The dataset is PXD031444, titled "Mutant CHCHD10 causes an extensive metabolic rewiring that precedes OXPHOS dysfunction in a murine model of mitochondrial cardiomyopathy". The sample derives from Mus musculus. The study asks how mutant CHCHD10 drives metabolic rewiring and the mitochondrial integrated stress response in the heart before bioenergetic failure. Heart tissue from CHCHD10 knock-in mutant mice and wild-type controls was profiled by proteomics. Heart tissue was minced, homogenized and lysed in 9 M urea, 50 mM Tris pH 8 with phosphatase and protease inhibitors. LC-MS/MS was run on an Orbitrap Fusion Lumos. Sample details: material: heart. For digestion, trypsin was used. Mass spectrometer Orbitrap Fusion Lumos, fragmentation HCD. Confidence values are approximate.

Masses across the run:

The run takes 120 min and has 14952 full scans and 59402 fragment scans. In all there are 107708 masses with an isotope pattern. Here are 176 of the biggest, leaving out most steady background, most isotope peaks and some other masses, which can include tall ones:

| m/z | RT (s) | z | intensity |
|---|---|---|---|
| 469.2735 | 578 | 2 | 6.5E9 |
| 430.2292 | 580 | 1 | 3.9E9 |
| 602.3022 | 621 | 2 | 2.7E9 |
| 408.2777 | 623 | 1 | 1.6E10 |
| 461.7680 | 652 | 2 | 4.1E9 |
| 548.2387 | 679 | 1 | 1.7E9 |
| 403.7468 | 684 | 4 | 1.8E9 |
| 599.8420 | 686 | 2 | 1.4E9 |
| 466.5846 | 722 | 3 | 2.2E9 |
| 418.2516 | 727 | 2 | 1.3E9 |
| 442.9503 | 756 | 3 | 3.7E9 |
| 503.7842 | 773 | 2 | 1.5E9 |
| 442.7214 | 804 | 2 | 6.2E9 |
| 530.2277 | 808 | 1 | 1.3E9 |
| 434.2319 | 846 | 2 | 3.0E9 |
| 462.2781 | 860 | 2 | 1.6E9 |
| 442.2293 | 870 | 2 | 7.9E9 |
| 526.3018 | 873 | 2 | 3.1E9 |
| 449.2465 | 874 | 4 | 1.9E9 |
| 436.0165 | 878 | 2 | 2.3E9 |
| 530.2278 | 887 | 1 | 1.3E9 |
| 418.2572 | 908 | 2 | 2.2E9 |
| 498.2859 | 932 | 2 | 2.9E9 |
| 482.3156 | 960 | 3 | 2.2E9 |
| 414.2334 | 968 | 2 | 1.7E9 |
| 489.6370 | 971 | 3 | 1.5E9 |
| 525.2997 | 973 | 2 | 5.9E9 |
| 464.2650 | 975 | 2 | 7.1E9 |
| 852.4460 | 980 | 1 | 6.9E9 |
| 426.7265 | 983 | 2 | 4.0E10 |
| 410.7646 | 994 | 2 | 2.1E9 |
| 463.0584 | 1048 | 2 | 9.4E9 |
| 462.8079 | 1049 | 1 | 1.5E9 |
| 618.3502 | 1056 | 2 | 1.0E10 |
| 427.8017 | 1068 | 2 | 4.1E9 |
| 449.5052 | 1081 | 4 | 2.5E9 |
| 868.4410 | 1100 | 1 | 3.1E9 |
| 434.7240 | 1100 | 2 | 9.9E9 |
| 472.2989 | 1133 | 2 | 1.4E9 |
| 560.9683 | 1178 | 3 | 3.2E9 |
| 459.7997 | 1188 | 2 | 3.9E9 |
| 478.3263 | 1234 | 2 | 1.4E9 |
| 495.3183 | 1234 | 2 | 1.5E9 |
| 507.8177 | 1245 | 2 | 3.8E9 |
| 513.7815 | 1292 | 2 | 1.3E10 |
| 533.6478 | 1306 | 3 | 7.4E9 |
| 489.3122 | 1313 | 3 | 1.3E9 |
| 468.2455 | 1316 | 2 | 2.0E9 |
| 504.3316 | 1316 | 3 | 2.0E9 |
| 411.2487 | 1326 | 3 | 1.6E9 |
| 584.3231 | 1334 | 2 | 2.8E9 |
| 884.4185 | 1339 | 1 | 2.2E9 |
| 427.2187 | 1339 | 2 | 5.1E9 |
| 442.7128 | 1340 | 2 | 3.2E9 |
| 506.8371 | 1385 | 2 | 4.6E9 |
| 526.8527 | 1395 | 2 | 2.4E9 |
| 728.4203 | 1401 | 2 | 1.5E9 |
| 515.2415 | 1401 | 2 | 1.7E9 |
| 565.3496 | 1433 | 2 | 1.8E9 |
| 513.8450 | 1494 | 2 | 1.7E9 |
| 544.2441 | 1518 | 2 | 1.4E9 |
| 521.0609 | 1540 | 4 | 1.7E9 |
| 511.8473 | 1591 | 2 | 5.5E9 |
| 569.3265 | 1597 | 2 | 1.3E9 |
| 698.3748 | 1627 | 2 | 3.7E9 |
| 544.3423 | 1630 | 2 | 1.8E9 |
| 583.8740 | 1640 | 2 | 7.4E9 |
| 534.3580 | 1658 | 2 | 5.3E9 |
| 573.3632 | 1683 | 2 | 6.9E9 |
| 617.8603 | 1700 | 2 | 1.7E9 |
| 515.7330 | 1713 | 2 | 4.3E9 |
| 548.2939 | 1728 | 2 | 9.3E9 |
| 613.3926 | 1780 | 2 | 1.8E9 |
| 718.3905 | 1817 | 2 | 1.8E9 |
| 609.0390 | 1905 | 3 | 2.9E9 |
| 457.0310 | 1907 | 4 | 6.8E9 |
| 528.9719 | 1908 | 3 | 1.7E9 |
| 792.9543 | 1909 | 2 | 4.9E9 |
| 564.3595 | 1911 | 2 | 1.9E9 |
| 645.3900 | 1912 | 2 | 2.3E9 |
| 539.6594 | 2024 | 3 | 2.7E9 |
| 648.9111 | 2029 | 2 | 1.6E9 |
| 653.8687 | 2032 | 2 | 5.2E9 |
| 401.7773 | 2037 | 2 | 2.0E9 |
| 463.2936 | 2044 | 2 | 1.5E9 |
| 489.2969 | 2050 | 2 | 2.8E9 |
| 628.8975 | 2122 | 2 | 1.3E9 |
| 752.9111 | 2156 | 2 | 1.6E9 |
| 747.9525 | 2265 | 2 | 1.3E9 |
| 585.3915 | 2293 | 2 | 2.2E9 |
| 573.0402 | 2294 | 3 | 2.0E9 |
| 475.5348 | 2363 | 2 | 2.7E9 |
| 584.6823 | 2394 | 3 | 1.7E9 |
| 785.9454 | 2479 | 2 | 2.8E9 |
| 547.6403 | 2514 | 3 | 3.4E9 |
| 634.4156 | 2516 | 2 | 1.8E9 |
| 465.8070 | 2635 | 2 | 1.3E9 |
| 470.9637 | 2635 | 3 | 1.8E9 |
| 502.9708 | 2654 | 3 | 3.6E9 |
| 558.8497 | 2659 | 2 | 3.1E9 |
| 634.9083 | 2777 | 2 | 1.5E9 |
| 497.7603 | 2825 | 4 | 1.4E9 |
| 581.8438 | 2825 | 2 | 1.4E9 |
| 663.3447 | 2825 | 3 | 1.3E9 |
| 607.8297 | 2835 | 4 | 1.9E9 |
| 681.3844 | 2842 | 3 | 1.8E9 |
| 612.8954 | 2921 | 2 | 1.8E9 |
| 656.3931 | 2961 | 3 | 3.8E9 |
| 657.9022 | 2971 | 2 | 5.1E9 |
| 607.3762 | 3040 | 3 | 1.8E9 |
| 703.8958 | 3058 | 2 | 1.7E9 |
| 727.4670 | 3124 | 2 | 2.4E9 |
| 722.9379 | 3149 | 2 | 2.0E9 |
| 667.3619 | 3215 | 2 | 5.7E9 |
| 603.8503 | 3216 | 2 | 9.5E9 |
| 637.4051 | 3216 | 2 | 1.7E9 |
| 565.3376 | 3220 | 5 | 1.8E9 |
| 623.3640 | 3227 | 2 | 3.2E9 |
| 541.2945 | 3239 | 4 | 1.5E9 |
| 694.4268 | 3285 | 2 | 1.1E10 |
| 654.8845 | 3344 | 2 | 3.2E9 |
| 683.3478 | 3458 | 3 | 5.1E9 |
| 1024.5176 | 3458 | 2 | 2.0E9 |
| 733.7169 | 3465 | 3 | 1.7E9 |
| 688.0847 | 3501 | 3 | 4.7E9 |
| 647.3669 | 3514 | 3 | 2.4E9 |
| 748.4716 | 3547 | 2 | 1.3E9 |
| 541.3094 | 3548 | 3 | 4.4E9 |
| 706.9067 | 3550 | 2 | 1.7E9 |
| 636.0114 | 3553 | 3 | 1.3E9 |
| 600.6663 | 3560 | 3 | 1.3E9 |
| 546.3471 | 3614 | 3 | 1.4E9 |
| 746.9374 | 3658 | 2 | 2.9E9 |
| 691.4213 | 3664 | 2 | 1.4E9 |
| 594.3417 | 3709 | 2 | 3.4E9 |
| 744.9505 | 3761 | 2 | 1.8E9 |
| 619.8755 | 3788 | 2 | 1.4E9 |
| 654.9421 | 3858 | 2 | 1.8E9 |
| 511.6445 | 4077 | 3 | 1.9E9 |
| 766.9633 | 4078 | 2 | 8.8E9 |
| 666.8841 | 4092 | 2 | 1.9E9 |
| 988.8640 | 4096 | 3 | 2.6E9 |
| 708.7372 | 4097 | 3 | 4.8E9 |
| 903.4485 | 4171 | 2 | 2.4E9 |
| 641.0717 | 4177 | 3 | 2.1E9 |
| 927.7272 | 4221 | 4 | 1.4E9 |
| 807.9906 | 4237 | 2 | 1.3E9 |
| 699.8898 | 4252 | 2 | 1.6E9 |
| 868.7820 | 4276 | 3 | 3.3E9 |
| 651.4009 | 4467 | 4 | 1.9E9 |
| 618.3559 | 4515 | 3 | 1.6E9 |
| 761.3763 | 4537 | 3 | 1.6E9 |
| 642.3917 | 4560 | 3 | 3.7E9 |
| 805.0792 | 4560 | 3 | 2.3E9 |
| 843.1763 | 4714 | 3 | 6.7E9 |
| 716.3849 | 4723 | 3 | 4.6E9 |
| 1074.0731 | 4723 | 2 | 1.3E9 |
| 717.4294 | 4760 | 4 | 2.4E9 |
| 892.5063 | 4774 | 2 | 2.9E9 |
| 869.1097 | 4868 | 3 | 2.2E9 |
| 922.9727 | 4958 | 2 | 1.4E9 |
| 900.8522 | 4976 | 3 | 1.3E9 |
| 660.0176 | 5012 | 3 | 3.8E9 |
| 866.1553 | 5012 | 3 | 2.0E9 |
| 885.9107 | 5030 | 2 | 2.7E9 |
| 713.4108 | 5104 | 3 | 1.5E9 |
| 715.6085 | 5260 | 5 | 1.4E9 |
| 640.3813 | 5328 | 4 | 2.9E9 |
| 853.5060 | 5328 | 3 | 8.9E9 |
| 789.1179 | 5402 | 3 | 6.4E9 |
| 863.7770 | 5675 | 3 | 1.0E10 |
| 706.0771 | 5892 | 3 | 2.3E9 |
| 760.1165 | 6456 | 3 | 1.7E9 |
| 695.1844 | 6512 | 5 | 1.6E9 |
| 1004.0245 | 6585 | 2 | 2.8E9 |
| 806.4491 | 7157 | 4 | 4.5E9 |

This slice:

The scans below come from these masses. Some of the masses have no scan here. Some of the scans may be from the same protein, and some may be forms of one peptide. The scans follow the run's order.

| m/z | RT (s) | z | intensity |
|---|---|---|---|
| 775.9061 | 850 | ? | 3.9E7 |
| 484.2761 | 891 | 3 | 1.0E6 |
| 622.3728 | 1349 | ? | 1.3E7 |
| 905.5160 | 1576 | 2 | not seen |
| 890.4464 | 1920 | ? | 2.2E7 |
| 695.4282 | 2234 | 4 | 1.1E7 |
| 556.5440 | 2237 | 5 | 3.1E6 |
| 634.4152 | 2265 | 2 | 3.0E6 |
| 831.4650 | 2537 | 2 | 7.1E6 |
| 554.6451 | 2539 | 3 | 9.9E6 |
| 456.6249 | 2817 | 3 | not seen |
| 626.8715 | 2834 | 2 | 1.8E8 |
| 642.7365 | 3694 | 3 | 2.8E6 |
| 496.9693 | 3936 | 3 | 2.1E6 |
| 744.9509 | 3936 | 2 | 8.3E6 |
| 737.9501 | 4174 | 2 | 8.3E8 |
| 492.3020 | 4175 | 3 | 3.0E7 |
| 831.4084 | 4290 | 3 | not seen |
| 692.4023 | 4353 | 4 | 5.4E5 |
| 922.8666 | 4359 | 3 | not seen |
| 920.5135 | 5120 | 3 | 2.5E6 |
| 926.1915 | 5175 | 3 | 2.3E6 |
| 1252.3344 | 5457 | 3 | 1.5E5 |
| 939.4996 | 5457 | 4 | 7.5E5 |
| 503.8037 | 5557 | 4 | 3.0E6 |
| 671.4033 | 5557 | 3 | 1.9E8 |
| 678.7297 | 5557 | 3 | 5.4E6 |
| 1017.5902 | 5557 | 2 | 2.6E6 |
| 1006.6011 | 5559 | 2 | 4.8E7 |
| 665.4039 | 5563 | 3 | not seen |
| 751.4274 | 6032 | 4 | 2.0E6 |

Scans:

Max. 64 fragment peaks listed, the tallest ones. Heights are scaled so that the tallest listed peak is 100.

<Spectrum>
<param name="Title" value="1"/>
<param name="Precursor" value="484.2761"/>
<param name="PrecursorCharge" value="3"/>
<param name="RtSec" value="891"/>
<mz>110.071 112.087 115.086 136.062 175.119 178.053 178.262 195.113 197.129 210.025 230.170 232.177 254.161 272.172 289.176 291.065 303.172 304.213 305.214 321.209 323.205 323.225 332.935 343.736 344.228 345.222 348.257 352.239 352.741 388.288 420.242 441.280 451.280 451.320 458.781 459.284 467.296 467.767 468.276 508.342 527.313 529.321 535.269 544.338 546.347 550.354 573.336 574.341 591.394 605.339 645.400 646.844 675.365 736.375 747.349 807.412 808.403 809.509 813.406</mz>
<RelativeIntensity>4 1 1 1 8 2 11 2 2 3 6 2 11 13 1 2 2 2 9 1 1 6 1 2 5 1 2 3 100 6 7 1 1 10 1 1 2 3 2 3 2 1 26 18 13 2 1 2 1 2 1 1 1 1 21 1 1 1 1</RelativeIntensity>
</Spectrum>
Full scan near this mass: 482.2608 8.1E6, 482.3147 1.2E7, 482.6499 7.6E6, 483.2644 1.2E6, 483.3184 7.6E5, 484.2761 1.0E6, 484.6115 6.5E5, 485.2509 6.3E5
Annotated peaks: {"451.320": "y1 +K(tmtpro)", "304.213": "y2(2+) +R", "352.741": "y3(2+) +P", "458.781": "y5(2+) +PD", "420.242": "b1 +(tmtpro)-D", "535.269": "b2 +D", "747.349": "b4 +PD", "344.228": "y3-NH3(2+)", "254.161": "internal PR", "112.087": "Imm-R-NH3", "305.214": "tag ion", "459.284": "y5(2+) M+1"}
Rank 1: (tmtpro)-DDPDPRK(tmtpro)
Estimated confidence: likely, 65%

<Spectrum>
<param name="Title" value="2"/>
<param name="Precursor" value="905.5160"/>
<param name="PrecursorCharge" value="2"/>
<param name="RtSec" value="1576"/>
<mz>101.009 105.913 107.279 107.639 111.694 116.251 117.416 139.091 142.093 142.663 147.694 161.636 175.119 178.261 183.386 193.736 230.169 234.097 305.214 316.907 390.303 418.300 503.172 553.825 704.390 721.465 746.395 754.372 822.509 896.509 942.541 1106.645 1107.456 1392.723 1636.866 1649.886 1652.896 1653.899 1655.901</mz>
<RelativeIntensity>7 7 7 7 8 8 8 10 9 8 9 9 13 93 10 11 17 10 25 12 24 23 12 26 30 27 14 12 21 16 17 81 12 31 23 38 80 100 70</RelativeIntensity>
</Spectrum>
Annotated peaks: {"175.119": "y1 +R", "721.465": "y3 +NK(tmtpro)", "822.509": "y4 +T", "1106.645": "y6 +FH", "553.825": "y6(2+)", "1392.723": "y9 +GND", "418.300": "b1 +(tmtpro)-L", "704.390": "b4 +GND", "942.541": "y5-NH3", "390.303": "a1", "896.509": "parent-H2O(2+)", "305.214": "tag ion"}
Rank 1: (tmtpro)-LGNDFHTNK(tmtpro)R
Estimated confidence: near certain, 98%

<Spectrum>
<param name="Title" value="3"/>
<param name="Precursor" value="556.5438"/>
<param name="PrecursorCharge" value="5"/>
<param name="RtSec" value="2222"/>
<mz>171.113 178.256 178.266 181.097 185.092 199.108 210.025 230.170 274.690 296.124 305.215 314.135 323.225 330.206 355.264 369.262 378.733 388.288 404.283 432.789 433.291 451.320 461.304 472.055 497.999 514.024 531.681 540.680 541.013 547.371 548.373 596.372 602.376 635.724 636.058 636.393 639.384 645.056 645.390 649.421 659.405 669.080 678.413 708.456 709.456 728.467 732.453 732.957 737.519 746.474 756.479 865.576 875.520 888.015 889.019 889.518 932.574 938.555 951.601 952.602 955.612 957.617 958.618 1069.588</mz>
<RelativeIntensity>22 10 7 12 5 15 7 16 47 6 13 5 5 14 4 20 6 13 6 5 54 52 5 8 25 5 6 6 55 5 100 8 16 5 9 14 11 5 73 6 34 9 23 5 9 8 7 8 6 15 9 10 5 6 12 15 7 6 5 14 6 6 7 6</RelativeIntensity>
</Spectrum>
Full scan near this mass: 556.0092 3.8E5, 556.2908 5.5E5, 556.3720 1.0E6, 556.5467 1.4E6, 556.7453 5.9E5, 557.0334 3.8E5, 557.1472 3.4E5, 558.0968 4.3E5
Annotated peaks: {"451.320": "y1 +K(tmtpro)", "548.373": "y2 +P", "274.690": "y2(2+)", "649.421": "y3 +T", "746.474": "y4 +P", "737.519": "b1 +(tmtpro)-K(tmtpro)", "369.262": "b1(2+)", "865.576": "b2 +Q", "433.291": "b2(2+)", "497.999": "b5(3+) +PPK(tmtpro)", "541.013": "b6(3+) +E", "602.376": "b8(3+) +PS", "645.390": "b9(3+) +E", "678.413": "b10(3+) +V", "728.467": "y4-H2O", "171.113": "internal PT-CO", "181.097": "internal PT-H2O", "185.092": "internal PS", "199.108": "internal PT", "296.124": "internal EPS-H2O", "314.135": "internal EPS", "659.405": "internal PK(tmtpro)E", "305.215": "tag ion"}
Rank 1: (tmtpro)-K(tmtpro)QPPK(tmtpro)EPSEVPTPK(tmtpro)
Estimated confidence: near certain, 99%

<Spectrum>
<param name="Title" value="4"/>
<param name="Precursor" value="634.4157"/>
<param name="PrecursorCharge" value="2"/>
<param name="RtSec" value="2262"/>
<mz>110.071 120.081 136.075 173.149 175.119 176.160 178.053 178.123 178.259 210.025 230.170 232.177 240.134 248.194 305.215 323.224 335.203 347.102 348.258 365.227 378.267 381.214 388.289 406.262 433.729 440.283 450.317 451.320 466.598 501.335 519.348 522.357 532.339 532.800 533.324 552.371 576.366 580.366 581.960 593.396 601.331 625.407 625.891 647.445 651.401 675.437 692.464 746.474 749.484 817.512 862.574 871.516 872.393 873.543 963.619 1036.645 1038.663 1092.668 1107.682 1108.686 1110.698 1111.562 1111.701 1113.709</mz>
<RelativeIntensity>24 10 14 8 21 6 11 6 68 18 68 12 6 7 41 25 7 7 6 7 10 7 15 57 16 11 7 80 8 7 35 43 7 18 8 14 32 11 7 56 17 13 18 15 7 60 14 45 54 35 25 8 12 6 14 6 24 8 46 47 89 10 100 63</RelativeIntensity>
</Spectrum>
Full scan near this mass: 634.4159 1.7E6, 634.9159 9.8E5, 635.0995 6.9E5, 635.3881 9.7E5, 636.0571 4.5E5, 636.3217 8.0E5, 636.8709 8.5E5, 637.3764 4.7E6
Annotated peaks: {"451.320": "y1 +K(tmtpro)", "522.357": "y2 +A", "593.396": "y3 +A", "692.464": "y4 +V", "749.484": "y5 +G", "862.574": "y6 +I", "406.262": "b1 +(tmtpro)-T", "519.348": "b2 +I", "576.366": "b3 +G", "675.437": "b4 +V", "746.474": "b5 +A", "817.512": "b6 +A", "501.335": "b2-H2O", "378.267": "a1", "647.445": "a4", "625.407": "parent-H2O(2+)", "305.215": "tag ion"}
Rank 1: (tmtpro)-TIGVAAK(tmtpro)
Estimated confidence: near certain, 99%

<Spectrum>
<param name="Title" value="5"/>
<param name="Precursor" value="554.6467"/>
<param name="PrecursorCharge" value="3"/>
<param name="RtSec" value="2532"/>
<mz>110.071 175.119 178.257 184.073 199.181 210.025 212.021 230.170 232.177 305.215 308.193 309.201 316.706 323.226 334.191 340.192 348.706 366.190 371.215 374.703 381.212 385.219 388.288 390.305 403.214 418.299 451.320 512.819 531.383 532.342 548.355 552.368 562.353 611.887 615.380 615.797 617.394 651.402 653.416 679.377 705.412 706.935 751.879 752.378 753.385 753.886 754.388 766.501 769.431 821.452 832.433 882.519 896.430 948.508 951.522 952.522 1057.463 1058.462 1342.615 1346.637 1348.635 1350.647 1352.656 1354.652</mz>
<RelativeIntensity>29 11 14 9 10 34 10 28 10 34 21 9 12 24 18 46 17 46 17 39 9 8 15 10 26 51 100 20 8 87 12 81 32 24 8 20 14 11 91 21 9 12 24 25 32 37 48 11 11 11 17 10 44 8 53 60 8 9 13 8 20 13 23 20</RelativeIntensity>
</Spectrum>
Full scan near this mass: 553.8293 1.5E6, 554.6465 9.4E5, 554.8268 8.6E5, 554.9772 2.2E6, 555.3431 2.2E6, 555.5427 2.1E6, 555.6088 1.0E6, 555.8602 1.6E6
Annotated peaks: {"451.320": "y1 +K(tmtpro)", "552.368": "y2 +T", "653.416": "y3 +T", "766.501": "y4 +L", "418.299": "b1 +(tmtpro)-I", "532.342": "b2 +N", "679.377": "b3 +M(ox)", "896.430": "b5 +C(cam)G", "615.380": "b3-CH4SO", "832.433": "b5-CH4SO", "390.305": "a1", "305.215": "tag ion"}
Rank 1: (tmtpro)-INM(ox)C(cam)GLTTK(tmtpro)
Estimated confidence: near certain, 99%

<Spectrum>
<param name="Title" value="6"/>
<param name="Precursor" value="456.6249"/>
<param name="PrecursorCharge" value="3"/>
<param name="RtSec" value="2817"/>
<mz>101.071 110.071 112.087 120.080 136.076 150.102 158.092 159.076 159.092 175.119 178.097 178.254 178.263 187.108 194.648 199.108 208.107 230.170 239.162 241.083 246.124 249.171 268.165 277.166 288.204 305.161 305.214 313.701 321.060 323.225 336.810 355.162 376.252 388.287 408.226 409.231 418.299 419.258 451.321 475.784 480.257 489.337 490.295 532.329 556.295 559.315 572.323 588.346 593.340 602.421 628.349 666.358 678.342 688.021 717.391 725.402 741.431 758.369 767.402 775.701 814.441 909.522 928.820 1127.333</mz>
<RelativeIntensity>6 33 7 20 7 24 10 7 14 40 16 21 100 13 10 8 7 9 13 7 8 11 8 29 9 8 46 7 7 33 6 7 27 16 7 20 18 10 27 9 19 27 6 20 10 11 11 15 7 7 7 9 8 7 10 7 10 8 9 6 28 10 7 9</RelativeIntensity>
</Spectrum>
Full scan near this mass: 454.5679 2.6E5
Annotated peaks: no assignments
Rank 1: no peptide assigned

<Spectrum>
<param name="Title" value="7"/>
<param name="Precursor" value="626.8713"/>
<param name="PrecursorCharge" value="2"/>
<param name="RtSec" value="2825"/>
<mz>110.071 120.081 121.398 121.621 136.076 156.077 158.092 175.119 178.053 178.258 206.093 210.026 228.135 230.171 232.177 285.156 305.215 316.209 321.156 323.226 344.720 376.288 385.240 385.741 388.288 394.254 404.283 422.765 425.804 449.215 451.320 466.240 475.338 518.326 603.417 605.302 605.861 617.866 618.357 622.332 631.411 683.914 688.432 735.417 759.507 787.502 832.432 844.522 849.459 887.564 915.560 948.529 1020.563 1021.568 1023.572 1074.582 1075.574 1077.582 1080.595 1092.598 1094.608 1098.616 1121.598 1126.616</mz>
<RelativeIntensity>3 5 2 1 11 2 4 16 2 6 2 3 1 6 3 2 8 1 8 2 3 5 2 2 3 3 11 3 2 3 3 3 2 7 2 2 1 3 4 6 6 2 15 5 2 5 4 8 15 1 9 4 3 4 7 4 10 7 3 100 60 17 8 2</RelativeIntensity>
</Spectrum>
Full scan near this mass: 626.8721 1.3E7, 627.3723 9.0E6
Annotated peaks: {"175.119": "y1 +R", "466.240": "y4 +GAY", "622.332": "y6 +GV", "735.417": "y7 +L", "849.459": "y8 +N", "404.283": "b1 +(tmtpro)-V", "518.326": "b2 +N", "631.411": "b3 +L", "688.432": "b4 +G", "787.502": "b5 +V", "844.522": "b6 +G", "915.560": "b7 +A", "158.092": "y1-NH3", "321.156": "y2-NH3", "449.215": "y4-NH3", "605.302": "y6-NH3", "832.432": "y8-NH3", "376.288": "a1", "603.417": "a3", "759.507": "a5", "887.564": "a7", "617.866": "parent-H2O(2+)", "618.357": "parent-NH3(2+)", "228.135": "internal VGA", "285.156": "internal NLG", "136.076": "Imm-Y", "305.215": "tag ion"}
Rank 1: (tmtpro)-VNLGVGAYR
Estimated confidence: near certain, 99%

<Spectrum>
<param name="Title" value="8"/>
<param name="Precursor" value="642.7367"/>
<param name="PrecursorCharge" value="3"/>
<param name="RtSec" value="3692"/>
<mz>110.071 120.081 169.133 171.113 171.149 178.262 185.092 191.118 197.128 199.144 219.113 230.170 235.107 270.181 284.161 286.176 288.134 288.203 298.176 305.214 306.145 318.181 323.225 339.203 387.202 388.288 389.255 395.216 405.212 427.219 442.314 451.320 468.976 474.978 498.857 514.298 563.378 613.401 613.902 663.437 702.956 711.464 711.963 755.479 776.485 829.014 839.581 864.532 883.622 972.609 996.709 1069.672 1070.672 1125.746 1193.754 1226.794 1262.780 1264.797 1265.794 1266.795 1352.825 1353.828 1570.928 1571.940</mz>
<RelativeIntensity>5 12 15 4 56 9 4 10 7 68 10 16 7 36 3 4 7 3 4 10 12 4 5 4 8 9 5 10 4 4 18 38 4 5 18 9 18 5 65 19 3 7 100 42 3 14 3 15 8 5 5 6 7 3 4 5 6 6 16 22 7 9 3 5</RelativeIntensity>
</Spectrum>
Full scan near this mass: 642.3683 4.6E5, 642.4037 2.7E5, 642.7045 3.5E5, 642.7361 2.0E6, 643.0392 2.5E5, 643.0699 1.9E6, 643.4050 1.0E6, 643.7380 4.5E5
Annotated peaks: {"451.320": "y1 +K(tmtpro)", "883.622": "y2 +K(tmtpro)", "442.314": "y2(2+)", "996.709": "y3 +L", "498.857": "y3(2+)", "1125.746": "y4 +E", "563.378": "y4(2+)", "1226.794": "y5 +T", "613.902": "y5(2+)", "663.437": "y6(2+) +V", "711.963": "y7(2+) +P", "755.479": "y8(2+) +S", "829.014": "y9(2+) +F", "864.532": "y10(2+) +A", "199.144": "b2 +VV", "270.181": "b3 +A", "702.956": "y7-H2O(2+)", "171.149": "a2", "169.133": "internal PV-CO", "171.113": "internal VA", "185.092": "internal SP", "191.118": "internal AF-CO", "197.128": "internal PV", "219.113": "internal AF", "235.107": "internal FS", "284.161": "internal SPV", "288.134": "internal AFS-H2O", "298.176": "internal PVT", "306.145": "internal AFS", "318.181": "internal VAF", "405.212": "internal VAFS", "427.219": "internal PVTE", "776.485": "internal TELK(tmtpro)", "972.609": "internal PVTELK(tmtpro)", "120.081": "Imm-F", "305.214": "tag ion"}
Rank 1: VVAFSPVTELK(tmtpro)K(tmtpro)
Estimated confidence: near certain, 99%

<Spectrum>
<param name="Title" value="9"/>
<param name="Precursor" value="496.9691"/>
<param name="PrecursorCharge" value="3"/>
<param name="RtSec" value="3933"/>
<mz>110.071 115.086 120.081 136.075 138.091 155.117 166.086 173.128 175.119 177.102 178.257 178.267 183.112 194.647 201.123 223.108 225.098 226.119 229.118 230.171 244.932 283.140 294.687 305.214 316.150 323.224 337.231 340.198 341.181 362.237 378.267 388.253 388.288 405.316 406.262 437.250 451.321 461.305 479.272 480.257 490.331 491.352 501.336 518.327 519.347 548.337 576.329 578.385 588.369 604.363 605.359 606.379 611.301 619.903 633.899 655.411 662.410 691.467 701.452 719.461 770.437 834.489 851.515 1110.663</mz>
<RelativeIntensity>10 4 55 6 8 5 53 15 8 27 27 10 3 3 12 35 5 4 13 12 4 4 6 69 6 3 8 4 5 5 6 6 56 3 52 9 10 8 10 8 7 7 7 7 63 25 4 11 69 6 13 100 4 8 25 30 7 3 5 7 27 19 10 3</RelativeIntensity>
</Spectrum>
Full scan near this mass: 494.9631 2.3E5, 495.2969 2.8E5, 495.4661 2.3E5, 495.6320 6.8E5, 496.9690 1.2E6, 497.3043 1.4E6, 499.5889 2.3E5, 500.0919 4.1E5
Annotated peaks: {"166.086": "y1 +F", "223.108": "y2 +G", "655.411": "y3 +K(tmtpro)", "770.437": "y4 +D", "406.262": "b1 +(tmtpro)-T", "519.347": "b2 +L", "606.379": "b3 +S", "719.461": "b4 +I", "834.489": "b5 +D", "633.899": "b6(2+) +K(tmtpro)", "662.410": "b7(2+) +G", "501.336": "b2-H2O", "588.369": "b3-H2O", "701.452": "b4-H2O", "378.267": "a1", "491.352": "a2", "578.385": "a3", "691.467": "a4", "173.128": "internal LS-CO", "183.112": "internal LS-H2O", "201.123": "internal LS", "229.118": "internal ID", "316.150": "internal SID", "490.331": "internal K(tmtpro)G", "548.337": "internal DK(tmtpro)", "605.359": "internal DK(tmtpro)G", "120.081": "Imm-F", "305.214": "tag ion"}
Rank 1: (tmtpro)-TLSIDK(tmtpro)GF
Estimated confidence: near certain, 99%

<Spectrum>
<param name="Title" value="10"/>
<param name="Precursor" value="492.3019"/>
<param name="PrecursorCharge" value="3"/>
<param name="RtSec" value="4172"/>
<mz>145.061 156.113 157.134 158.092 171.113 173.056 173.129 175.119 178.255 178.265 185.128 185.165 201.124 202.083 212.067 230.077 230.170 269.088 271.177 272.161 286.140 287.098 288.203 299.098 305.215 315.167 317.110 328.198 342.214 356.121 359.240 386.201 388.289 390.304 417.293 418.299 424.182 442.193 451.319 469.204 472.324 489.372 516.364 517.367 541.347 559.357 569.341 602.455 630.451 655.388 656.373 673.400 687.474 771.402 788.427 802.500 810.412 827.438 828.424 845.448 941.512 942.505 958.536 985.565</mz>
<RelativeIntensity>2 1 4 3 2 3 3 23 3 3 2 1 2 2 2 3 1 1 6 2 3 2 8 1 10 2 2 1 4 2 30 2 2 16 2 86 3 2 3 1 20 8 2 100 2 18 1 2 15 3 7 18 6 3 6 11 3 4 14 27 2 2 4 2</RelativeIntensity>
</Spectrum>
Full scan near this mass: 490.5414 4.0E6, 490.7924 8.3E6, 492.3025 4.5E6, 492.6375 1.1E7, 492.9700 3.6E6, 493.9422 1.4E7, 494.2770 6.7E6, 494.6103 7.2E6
Annotated peaks: {"175.119": "y1 +R", "288.203": "y2 +I", "359.240": "y3 +A", "472.324": "y4 +L", "559.357": "y5 +S", "673.400": "y6 +N", "788.427": "y7 +D", "845.448": "y8 +G", "958.536": "y9 +L", "418.299": "b1 +(tmtpro)-L", "517.367": "b2 +V", "630.451": "b3 +L", "687.474": "b4 +G", "802.500": "b5 +D", "158.092": "y1-NH3", "271.177": "y2-NH3", "342.214": "y3-NH3", "541.347": "y5-H2O", "655.388": "y6-H2O", "656.373": "y6-NH3", "328.198": "y6-H2O(2+)", "771.402": "y7-NH3", "386.201": "y7-NH3(2+)", "827.438": "y8-H2O", "828.424": "y8-NH3", "941.512": "y9-NH3", "985.565": "b7-H2O", "390.304": "a1", "489.372": "a2", "602.455": "a3", "145.061": "internal GD-CO", "157.134": "internal LA-CO", "171.113": "internal LG", "173.056": "internal GD", "173.129": "internal SL-CO", "185.128": "internal LA", "201.124": "internal SL", "202.083": "internal NS", "230.077": "internal DN", "272.161": "internal SLA", "286.140": "internal LGD", "287.098": "internal GDN", "299.098": "internal DNS-H2O", "315.167": "internal NSL", "317.110": "internal DNS", "305.215": "tag ion"}
Rank 1: (tmtpro)-LVLGDNSLAIR
Estimated confidence: near certain, 99%

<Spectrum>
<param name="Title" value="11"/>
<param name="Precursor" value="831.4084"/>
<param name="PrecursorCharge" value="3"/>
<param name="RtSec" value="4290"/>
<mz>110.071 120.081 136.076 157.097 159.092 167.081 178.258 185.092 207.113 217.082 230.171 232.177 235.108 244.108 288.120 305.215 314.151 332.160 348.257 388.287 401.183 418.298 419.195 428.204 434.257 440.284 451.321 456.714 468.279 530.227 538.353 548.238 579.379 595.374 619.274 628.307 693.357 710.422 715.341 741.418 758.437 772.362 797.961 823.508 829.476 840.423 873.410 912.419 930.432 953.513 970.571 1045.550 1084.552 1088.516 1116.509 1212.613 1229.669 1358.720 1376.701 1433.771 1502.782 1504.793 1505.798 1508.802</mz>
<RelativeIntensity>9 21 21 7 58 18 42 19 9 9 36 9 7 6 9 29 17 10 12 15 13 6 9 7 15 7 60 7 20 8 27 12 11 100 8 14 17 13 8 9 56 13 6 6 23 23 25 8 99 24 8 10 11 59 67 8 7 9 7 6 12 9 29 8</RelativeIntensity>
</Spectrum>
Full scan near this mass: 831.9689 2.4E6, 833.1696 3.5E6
Annotated peaks: {"451.321": "y1 +K(tmtpro)", "538.353": "y2 +S", "595.374": "y3 +G", "758.437": "y4 +Y", "829.476": "y5 +A", "1045.550": "y7 +SE", "1376.701": "y10 +PSF", "468.279": "b1 +(tmtpro)-Y", "628.307": "b2 +C(cam)", "715.341": "b3 +S", "772.362": "b4 +G", "873.410": "b5 +T", "930.432": "b6 +G", "1116.509": "b7 +W", "741.418": "y4-NH3", "912.419": "b6-H2O", "440.284": "a1", "1088.516": "a7", "157.097": "internal PS-CO", "167.081": "internal PS-H2O", "185.092": "internal PS", "207.113": "internal SF-CO", "217.082": "internal SE", "235.108": "internal SF", "244.108": "internal GW", "288.120": "internal SEA", "314.151": "internal PSF-H2O", "332.160": "internal PSF", "419.195": "internal PSFS", "548.238": "internal PSFSE", "619.274": "internal PSFSEA", "120.081": "Imm-F", "136.076": "Imm-Y", "159.092": "Imm-W", "305.215": "tag ion"}
Rank 1: (tmtpro)-YC(cam)SGTGWPSFSEAYGSK(tmtpro)
Estimated confidence: near certain, 99%
Likely also present: (tmtpro)-EMQFLMQK(tmtpro)/2 at m/z 831.96, with y2 579.379, b3 693.357, y3 710.422, y4 823.508, b4 840.423, b5 953.513, y5 970.571, b6 1084.552, b7 1212.613, y7 1229.669

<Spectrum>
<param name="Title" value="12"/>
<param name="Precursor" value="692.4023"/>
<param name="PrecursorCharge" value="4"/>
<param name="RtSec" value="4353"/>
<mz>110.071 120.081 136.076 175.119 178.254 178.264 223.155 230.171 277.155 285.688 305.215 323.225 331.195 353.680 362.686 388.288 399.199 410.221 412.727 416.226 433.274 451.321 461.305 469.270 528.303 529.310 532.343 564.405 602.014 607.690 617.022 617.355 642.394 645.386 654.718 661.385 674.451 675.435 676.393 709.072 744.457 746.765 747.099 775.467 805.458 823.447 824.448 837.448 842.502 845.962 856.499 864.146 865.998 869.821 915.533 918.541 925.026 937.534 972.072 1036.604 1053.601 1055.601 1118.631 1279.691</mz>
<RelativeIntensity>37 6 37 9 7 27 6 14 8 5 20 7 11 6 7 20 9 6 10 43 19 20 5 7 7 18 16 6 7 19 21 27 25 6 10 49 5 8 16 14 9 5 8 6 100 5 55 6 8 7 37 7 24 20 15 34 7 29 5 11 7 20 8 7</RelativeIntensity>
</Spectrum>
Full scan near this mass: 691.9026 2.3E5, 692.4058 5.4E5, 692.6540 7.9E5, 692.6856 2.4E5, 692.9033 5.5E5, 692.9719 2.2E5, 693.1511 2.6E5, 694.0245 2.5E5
Annotated peaks: {"175.119": "y1 +R", "416.226": "y4 +PSG", "529.310": "y5 +L", "642.394": "y6 +L", "805.458": "y7 +Y", "918.541": "y8 +I", "1055.601": "y9 +H", "528.303": "y9(2+)", "744.457": "y10(2+) +K(tmtpro)", "865.998": "y12(2+) +NE", "915.533": "y13(2+) +V", "972.072": "y14(2+) +L", "1053.601": "y15(2+) +Y", "433.274": "b1 +(tmtpro)-Q", "532.343": "b2 +V", "661.385": "b3 +E", "824.448": "b4 +Y", "937.534": "b5 +L", "1036.604": "b6 +V", "1279.691": "b8 +NE", "856.499": "b9(2+) +K(tmtpro)", "925.026": "b10(2+) +H", "617.022": "b10(3+)", "654.718": "b11(3+) +I", "709.072": "b12(3+) +Y", "746.765": "b13(3+) +L", "399.199": "y4-NH3", "277.155": "internal YL", "676.393": "internal NEK(tmtpro)", "775.467": "internal VNEK(tmtpro)", "110.071": "Imm-H", "136.076": "Imm-Y", "305.215": "tag ion", "617.355": "b10(3+) M+1", "747.099": "b13(3+) M+1"}
Rank 1: (tmtpro)-QVEYLVNEK(tmtpro)HIYLLPSGR
Estimated confidence: near certain, 99%

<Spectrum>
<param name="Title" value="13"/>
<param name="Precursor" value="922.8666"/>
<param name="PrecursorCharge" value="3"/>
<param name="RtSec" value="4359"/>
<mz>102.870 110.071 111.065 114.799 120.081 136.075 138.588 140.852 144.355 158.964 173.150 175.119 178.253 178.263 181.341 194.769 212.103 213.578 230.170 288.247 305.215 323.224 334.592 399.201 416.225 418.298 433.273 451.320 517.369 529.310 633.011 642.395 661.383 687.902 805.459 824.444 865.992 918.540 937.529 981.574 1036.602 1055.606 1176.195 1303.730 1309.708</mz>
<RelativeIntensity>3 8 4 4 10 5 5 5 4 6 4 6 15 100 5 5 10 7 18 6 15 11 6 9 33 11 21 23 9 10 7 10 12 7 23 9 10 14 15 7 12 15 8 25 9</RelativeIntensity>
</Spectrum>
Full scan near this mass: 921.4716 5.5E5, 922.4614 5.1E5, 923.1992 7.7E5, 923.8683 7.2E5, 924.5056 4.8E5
Same neutral mass as scan 12, at another charge and at about the same time. Recurring here: that scan's y1, y4, y5, y6, y7, y8, y9 and y12(2+).
Annotated peaks: {"175.119": "y1 +R", "416.225": "y4 +PSG", "529.310": "y5 +L", "642.395": "y6 +L", "805.459": "y7 +Y", "918.540": "y8 +I", "1055.606": "y9 +H", "865.992": "y12(2+) +NEK(tmtpro)", "433.273": "b1 +(tmtpro)-Q", "661.383": "b3 +VE", "824.444": "b4 +Y", "937.529": "b5 +L", "1036.602": "b6 +V", "981.574": "b11(2+)", "1176.195": "b14(2+) +YLL", "399.201": "y4-NH3", "110.071": "Imm-H", "136.075": "Imm-Y", "305.215": "tag ion"}
Rank 1: (tmtpro)-QVEYLVNEK(tmtpro)HIYLLPSGR
Estimated confidence: near certain, 99%

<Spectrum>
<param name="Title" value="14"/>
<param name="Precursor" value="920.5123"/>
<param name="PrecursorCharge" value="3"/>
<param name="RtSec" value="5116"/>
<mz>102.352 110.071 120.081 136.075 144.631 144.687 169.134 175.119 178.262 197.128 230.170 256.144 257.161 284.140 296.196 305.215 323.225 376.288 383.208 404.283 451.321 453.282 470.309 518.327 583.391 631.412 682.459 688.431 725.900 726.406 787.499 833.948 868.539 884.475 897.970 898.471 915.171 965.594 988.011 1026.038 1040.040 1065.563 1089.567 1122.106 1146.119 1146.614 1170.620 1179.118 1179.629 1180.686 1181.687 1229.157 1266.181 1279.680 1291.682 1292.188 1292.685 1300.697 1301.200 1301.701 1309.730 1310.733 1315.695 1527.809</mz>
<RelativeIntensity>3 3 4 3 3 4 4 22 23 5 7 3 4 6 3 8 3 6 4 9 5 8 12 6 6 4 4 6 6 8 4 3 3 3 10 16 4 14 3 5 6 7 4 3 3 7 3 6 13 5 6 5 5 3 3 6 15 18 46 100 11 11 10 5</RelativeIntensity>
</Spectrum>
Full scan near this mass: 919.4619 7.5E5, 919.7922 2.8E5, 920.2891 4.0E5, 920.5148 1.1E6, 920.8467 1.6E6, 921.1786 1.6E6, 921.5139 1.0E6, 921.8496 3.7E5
Against scan 7, the neutral mass is about 1506.79 Da heavier. Recurring here: that scan's b1, b2, b3, b4, b5 and y1.
Annotated peaks: {"175.119": "y1 +R", "470.309": "y4 +PVV", "583.391": "y5 +L", "682.459": "y6 +V", "868.539": "y7 +W", "965.594": "y8 +P", "1180.686": "y10 +SQ", "1309.730": "y11 +E", "404.283": "b1 +(tmtpro)-V", "518.327": "b2 +N", "631.412": "b3 +L", "688.431": "b4 +G", "787.499": "b5 +V", "725.900": "b11(2+)", "833.948": "b13(2+) +ES", "897.970": "b14(2+) +Q", "257.161": "y2-NH3", "453.282": "y4-NH3", "376.288": "a1", "296.196": "internal PVV", "383.208": "internal PWV", "136.075": "Imm-Y", "305.215": "tag ion", "726.406": "b11(2+) M+1", "898.471": "b14(2+) M+1", "1181.687": "y10 M+1", "1310.733": "y11 M+1"}
Rank 1: (tmtpro)-VNLGVGAYRTDESQPWVLPVVR
Estimated confidence: near certain, 99%

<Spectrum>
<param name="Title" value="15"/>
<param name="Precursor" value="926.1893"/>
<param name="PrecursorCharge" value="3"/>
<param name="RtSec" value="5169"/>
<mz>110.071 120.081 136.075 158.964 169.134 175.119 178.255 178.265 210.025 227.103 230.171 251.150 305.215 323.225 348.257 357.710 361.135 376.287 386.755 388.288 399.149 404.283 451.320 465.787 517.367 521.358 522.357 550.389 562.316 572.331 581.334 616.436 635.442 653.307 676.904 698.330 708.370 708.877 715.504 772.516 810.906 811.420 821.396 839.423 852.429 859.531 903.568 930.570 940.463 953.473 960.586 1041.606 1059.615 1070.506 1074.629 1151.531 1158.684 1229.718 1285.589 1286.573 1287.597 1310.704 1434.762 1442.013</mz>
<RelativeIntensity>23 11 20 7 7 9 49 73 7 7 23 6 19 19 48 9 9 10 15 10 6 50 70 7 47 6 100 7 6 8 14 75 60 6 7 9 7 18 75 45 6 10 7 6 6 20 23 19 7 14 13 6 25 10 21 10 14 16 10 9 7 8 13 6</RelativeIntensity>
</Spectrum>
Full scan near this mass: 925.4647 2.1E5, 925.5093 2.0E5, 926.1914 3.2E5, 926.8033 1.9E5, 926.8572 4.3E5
Annotated peaks: {"451.320": "y1 +K(tmtpro)", "522.357": "y2 +A", "635.442": "y3 +L", "386.755": "y4(2+) +H", "859.531": "y5 +S", "930.570": "y6 +A", "465.787": "y6(2+)", "1059.615": "y7 +E", "1158.684": "y8 +V", "1229.718": "y9 +A", "404.283": "b1 +(tmtpro)-V", "517.367": "b2 +L", "616.436": "b3 +V", "715.504": "b4 +V", "903.568": "b6 +GM", "960.586": "b7 +G", "1074.629": "b8 +N", "1434.762": "b12", "1041.606": "y7-H2O", "376.287": "a1", "251.150": "internal HL", "361.135": "internal SGTD", "110.071": "Imm-H", "305.215": "tag ion"}
Rank 1: (tmtpro)-VLVVGMGNSGTDIAVEASHLAK(tmtpro)
Estimated confidence: near certain, 99%

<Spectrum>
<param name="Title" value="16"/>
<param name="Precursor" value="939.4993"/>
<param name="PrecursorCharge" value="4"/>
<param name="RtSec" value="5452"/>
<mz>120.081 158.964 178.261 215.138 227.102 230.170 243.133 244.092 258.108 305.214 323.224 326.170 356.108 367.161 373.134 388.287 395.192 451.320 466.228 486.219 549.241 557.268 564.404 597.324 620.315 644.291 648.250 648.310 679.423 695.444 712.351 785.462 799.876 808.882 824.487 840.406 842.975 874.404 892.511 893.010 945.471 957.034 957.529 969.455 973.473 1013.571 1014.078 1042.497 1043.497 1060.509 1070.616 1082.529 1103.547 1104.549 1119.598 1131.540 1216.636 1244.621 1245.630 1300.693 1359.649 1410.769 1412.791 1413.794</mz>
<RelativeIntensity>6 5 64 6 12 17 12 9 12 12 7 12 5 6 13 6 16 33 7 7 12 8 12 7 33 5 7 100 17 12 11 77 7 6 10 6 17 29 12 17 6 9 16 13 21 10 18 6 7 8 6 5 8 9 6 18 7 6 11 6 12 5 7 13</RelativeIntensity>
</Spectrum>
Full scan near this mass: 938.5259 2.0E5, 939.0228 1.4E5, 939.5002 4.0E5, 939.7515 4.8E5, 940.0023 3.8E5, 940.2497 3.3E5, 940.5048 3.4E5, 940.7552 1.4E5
Annotated peaks: {"451.320": "y1 +K(tmtpro)", "564.404": "y2 +L", "695.444": "y3 +M", "824.487": "y4 +E", "679.423": "y6(2+) +TK(tmtpro)", "785.462": "y8(2+) +PD", "842.975": "y9(2+) +D", "892.511": "y10(2+) +V", "957.034": "y11(2+) +E", "1013.571": "y12(2+) +I", "549.241": "b4", "648.310": "b5 +V", "874.404": "b7 +PE", "973.473": "b8 +V", "1060.509": "b9 +S", "1131.540": "b10 +A", "1244.621": "b11 +L", "1359.649": "b12 +D", "808.882": "b14(2+) +QE", "1042.497": "b9-H2O", "557.268": "b10-H2O(2+)", "799.876": "b14-H2O(2+)", "620.315": "a5", "1103.547": "a10", "1216.636": "a11", "215.138": "internal EI-CO", "227.102": "internal PE", "243.133": "internal EI", "244.092": "internal DQ", "258.108": "internal QE", "326.170": "internal VPE", "373.134": "internal DQE", "486.219": "internal LDQE", "597.324": "internal PEVSAL", "305.214": "tag ion", "893.010": "y10(2+) M+1", "957.529": "y11(2+) M+1", "1014.078": "y12(2+) M+1", "1043.497": "b9-H2O M+1", "1104.549": "a10 M+1"}
Rank 1: RDNYVPEVSALDQEIIEVDPDTK(tmtpro)EMLK(tmtpro)
Estimated confidence: near certain, 99%

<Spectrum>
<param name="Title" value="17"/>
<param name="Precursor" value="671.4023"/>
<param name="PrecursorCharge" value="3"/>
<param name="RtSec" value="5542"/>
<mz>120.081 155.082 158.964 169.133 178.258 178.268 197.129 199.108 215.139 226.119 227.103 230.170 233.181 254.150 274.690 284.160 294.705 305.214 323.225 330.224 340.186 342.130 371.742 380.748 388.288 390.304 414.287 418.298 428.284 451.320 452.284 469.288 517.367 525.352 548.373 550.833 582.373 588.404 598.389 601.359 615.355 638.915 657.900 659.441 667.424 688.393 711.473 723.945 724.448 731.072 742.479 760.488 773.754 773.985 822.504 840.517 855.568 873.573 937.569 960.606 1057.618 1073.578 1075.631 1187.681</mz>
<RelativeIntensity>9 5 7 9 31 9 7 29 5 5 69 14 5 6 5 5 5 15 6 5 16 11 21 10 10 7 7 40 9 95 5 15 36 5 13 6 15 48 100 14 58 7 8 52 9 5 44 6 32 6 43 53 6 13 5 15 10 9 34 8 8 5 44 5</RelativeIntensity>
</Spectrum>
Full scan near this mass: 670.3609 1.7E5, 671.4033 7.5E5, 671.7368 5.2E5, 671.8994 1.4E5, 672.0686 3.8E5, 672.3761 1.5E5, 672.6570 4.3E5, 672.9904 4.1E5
Annotated peaks: {"451.320": "y1 +K(tmtpro)", "598.389": "y2 +F", "711.473": "y3 +L", "840.517": "y4 +E", "937.569": "y5 +P", "469.288": "y5(2+)", "418.298": "b1 +(tmtpro)-I", "517.367": "b2 +V", "588.404": "b3 +A", "659.441": "b4 +A", "760.488": "b5 +T", "873.573": "b6 +L", "960.606": "b7 +S", "1075.631": "b8 +D", "822.504": "y4-H2O", "742.479": "b5-H2O", "855.568": "b6-H2O", "1057.618": "b8-H2O", "390.304": "a1", "197.129": "internal TL-H2O", "199.108": "internal PE-CO", "215.139": "internal TL", "227.103": "internal PE", "340.186": "internal PEL", "342.130": "internal DPE", "120.081": "Imm-F", "305.214": "tag ion"}
Rank 1: (tmtpro)-IVAATLSDPELFK(tmtpro)
Estimated confidence: near certain, 99%

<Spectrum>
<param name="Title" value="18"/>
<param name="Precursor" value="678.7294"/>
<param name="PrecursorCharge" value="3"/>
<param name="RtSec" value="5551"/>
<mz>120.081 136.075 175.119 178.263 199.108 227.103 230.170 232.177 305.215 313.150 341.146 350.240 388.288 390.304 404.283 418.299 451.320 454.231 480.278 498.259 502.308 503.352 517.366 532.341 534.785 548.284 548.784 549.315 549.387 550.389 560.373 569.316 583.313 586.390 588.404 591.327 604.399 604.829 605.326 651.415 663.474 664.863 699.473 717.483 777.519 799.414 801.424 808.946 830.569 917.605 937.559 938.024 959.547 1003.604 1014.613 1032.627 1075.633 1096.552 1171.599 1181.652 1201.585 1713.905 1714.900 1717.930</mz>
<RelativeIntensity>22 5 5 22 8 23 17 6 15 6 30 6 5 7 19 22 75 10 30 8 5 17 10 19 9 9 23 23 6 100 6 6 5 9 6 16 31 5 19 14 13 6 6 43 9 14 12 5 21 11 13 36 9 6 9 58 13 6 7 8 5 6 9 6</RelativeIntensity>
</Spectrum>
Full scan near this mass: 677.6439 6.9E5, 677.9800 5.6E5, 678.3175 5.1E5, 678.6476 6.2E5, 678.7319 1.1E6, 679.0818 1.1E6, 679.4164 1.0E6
Annotated peaks: {"451.320": "y1 +K(tmtpro)", "959.547": "y5", "480.278": "y5(2+)", "808.946": "y12(2+)", "418.299": "b1 +(tmtpro)-I", "517.366": "b2 +V", "588.404": "b3 +A", "1075.633": "b8", "390.304": "a1", "120.081": "Imm-F", "305.215": "tag ion"}
Rank 1: (tmtpro)-IVAATLSDPELFK(tmtpro), carrying a sodium ion in place of a proton (+21.982 Da) at an undetermined site
Estimated confidence: long shot, 30%

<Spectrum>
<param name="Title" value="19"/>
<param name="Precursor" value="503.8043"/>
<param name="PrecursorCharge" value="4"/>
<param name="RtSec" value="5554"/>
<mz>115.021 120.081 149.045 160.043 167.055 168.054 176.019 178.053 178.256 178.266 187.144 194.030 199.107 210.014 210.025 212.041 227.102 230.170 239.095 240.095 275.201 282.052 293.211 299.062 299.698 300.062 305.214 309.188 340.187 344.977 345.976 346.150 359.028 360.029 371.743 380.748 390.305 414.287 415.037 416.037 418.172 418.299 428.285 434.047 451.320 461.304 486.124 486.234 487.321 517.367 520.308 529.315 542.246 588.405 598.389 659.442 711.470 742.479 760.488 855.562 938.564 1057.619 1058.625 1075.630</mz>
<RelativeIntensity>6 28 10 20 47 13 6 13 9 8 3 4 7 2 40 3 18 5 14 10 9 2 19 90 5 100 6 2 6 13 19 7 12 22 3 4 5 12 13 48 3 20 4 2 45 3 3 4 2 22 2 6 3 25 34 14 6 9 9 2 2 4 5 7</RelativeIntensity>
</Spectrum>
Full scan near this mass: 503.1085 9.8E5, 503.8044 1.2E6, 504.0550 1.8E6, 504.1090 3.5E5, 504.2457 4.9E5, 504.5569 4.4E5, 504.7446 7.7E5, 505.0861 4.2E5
Same neutral mass as scan 17, at another charge and at about the same time. Recurring here: scan 17's b2, b3, b4, b5, b8, y1, y2 and y3.
Annotated peaks: {"451.320": "y1 +K(tmtpro)", "598.389": "y2 +F", "299.698": "y2(2+)", "711.470": "y3 +L", "418.299": "b1 +(tmtpro)-I", "517.367": "b2 +V", "588.405": "b3 +A", "659.442": "b4 +A", "760.488": "b5 +T", "1075.630": "b8 +LSD", "742.479": "b5-H2O", "855.562": "b6-H2O", "1057.619": "b8-H2O", "390.305": "a1", "340.187": "internal PEL", "120.081": "Imm-F", "305.214": "tag ion", "1058.625": "b8-H2O M+1"}
Rank 1: (tmtpro)-IVAATLSDPELFK(tmtpro)
Estimated confidence: near certain, 99%

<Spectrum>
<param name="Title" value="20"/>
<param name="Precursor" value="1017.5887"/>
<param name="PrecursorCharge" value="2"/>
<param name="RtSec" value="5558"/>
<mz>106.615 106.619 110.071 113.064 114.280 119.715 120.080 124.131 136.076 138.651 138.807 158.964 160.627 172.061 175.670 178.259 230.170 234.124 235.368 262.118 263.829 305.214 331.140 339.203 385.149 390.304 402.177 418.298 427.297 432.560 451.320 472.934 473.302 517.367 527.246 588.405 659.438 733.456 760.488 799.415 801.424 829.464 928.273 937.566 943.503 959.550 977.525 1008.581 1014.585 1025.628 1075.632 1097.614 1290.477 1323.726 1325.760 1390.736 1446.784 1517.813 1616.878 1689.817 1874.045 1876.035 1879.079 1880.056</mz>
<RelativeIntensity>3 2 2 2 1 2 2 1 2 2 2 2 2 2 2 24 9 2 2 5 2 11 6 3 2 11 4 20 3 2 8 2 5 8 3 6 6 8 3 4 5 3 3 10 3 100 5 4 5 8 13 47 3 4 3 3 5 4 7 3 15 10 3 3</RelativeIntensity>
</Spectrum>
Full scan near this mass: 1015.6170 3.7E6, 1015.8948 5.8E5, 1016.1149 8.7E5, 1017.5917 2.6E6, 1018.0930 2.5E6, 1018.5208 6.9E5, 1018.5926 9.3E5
Compared with scan 19, this peptide measures about 21.97 Da heavier. Shared peaks include scan 19's b1, b2, b3, b4, b5, b8 and y1.
Annotated peaks: {"451.320": "y1 +K(tmtpro)", "959.550": "y5", "1446.784": "y10", "1517.813": "y11 +A", "1616.878": "y12 +V", "418.298": "b1 +(tmtpro)-I", "517.367": "b2 +V", "588.405": "b3 +A", "659.438": "b4 +A", "760.488": "b5 +T", "1075.632": "b8 +LSD", "390.304": "a1", "1008.581": "parent-H2O(2+)", "120.080": "Imm-F", "305.214": "tag ion"}
Rank 1: (tmtpro)-IVAATLSDPELFK(tmtpro) with a sodium ion in place of a proton (+21.982 Da); the site is not settled
Estimated confidence: very likely, 90%

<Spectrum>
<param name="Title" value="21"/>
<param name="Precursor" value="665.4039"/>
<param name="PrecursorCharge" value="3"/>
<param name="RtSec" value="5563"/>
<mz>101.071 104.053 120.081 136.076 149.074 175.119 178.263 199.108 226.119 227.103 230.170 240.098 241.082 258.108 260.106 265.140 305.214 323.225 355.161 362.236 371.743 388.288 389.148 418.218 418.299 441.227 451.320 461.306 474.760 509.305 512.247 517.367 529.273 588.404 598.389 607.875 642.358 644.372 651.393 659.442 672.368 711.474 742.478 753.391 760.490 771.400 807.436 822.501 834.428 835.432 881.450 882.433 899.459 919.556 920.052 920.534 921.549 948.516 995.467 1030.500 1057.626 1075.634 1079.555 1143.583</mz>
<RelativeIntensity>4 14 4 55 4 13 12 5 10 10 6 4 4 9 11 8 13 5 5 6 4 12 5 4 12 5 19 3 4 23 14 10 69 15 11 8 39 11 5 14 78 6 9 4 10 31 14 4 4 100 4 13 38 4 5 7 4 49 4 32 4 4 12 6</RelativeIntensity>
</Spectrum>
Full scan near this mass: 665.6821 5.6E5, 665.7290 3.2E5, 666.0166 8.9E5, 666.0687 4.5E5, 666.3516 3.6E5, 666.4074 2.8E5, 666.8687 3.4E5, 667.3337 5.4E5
Annotated peaks: no assignments
Rank 1: no peptide assigned

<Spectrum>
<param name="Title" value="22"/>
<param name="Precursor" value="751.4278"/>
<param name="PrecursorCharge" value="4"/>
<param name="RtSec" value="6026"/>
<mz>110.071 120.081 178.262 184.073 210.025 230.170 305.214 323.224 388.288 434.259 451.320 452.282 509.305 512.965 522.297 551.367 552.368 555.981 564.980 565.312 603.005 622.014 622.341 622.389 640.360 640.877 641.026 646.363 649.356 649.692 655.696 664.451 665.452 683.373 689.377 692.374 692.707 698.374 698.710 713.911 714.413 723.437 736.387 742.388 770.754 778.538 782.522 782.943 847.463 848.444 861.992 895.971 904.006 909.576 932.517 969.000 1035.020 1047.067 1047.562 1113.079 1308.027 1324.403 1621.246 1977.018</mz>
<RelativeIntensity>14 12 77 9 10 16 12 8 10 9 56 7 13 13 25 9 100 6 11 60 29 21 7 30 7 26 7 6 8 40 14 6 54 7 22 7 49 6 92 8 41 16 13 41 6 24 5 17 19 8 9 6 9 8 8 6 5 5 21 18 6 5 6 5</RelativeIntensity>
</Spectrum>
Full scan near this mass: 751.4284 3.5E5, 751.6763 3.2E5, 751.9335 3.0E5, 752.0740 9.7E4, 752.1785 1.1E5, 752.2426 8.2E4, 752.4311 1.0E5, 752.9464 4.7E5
Annotated peaks: {"451.320": "y1 +K(tmtpro)", "552.368": "y2 +T", "665.452": "y3 +I", "778.538": "y4 +I", "909.576": "y5 +M", "434.259": "b1 +(tmtpro)-E", "848.444": "b4 +LWD", "640.877": "b5(2+) +K(tmtpro)", "714.413": "b6(2+) +F", "782.943": "b7(2+) +H", "522.297": "b7(3+)", "847.463": "b8(2+) +E", "565.312": "b8(3+)", "904.006": "b9(2+) +L", "603.005": "b9(3+)", "932.517": "b10(2+) +G", "622.014": "b10(3+)", "655.696": "b11(3+) +T", "1047.562": "b12(2+) +E", "698.710": "b12(3+)", "1113.079": "b13(2+) +M", "742.388": "b13(3+)", "110.071": "Imm-H", "120.081": "Imm-F", "305.214": "tag ion"}
Rank 1: (tmtpro)-ELWDK(tmtpro)FHELGTEMIITK(tmtpro)
Estimated confidence: near certain, 99%

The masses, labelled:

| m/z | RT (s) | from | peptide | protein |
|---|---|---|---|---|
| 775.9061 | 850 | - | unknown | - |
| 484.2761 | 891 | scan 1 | (tmtpro)-DDPDPRK(tmtpro) (uncertain) | Got1, if the peptide is right |
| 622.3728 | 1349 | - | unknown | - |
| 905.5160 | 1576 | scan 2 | (tmtpro)-LGNDFHTNK(tmtpro)R | Rps17 |
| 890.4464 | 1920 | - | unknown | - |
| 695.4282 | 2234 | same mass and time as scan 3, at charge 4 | (tmtpro)-K(tmtpro)QPPK(tmtpro)EPSEVPTPK(tmtpro) | a variant or close relative of Hmga1 |
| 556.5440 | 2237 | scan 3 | (tmtpro)-K(tmtpro)QPPK(tmtpro)EPSEVPTPK(tmtpro) | a variant or close relative of Hmga1 |
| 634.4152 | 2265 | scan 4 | (tmtpro)-TIGVAAK(tmtpro) | Hsph1 |
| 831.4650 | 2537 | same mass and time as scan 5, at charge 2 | (tmtpro)-INM(ox)C(cam)GLTTK(tmtpro) | Got1 |
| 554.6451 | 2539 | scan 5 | (tmtpro)-INM(ox)C(cam)GLTTK(tmtpro) | Got1 |
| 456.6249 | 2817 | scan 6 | unknown | - |
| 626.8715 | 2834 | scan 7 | (tmtpro)-VNLGVGAYR | Got1 |
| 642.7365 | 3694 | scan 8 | VVAFSPVTELK(tmtpro)K(tmtpro) | Pfkl |
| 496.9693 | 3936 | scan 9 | (tmtpro)-TLSIDK(tmtpro)GF | Pfkl |
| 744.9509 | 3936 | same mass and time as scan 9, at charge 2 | (tmtpro)-TLSIDK(tmtpro)GF | Pfkl |
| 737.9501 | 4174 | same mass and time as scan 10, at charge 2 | (tmtpro)-LVLGDNSLAIR | Got1 |
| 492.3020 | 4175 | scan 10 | (tmtpro)-LVLGDNSLAIR | Got1 |
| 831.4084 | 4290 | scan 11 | (tmtpro)-YC(cam)SGTGWPSFSEAYGSK(tmtpro) | Msrb2 |
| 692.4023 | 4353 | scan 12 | (tmtpro)-QVEYLVNEK(tmtpro)HIYLLPSGR | Got1 |
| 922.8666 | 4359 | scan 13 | (tmtpro)-QVEYLVNEK(tmtpro)HIYLLPSGR | Got1 |
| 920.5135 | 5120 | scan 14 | (tmtpro)-VNLGVGAYRTDESQPWVLPVVR | Got1 |
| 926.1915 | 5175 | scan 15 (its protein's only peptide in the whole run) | (tmtpro)-VLVVGMGNSGTDIAVEASHLAK(tmtpro) | Fmo1 (rests on one peptide) |
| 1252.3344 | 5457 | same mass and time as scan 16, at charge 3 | RDNYVPEVSALDQEIIEVDPDTK(tmtpro)EMLK(tmtpro) | Rps17 |
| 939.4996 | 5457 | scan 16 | RDNYVPEVSALDQEIIEVDPDTK(tmtpro)EMLK(tmtpro) | Rps17 |
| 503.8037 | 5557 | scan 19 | (tmtpro)-IVAATLSDPELFK(tmtpro) | Got1 |
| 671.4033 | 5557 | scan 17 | (tmtpro)-IVAATLSDPELFK(tmtpro) | Got1 |
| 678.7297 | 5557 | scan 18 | (tmtpro)-IVAATLSDPELFK(tmtpro) with a sodium ion in place of a proton (+21.982 Da); the site is not settled (only a guess) | Got1, if the peptide is right |
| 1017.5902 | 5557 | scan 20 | (tmtpro)-IVAATLSDPELFK(tmtpro) + a sodium ion in place of a proton (+21.982 Da) (site open) | Got1 |
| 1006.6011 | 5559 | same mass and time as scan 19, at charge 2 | (tmtpro)-IVAATLSDPELFK(tmtpro) | Got1 |
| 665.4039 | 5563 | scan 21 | unknown | - |
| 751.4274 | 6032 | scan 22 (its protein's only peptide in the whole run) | (tmtpro)-ELWDK(tmtpro)FHELGTEMIITK(tmtpro) | Tbx20 (rests on one peptide) |

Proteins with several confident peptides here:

- Scans 2 and 16: 2 peptides of Small ribosomal subunit protein eS17 (Rps17, P63276). These scans cover residues 24-33 and 81-107 of its 135 residues.
- Scans 5, 7, 10, 12, 13, 14, 17, 19 and 20: 6 peptides of Aspartate aminotransferase, cytoplasmic (Got1, P05201). These scans cover residues 34-55, 87-97, 306-318 and 370-396 of its 413 residues. Scans 1 and 18 may belong here too.
- Scans 8 and 9: 2 peptides of ATP-dependent 6-phosphofructokinase, liver type (Pfkl, P12382). These scans cover residues 716-727 and 773-780 of its 780 residues.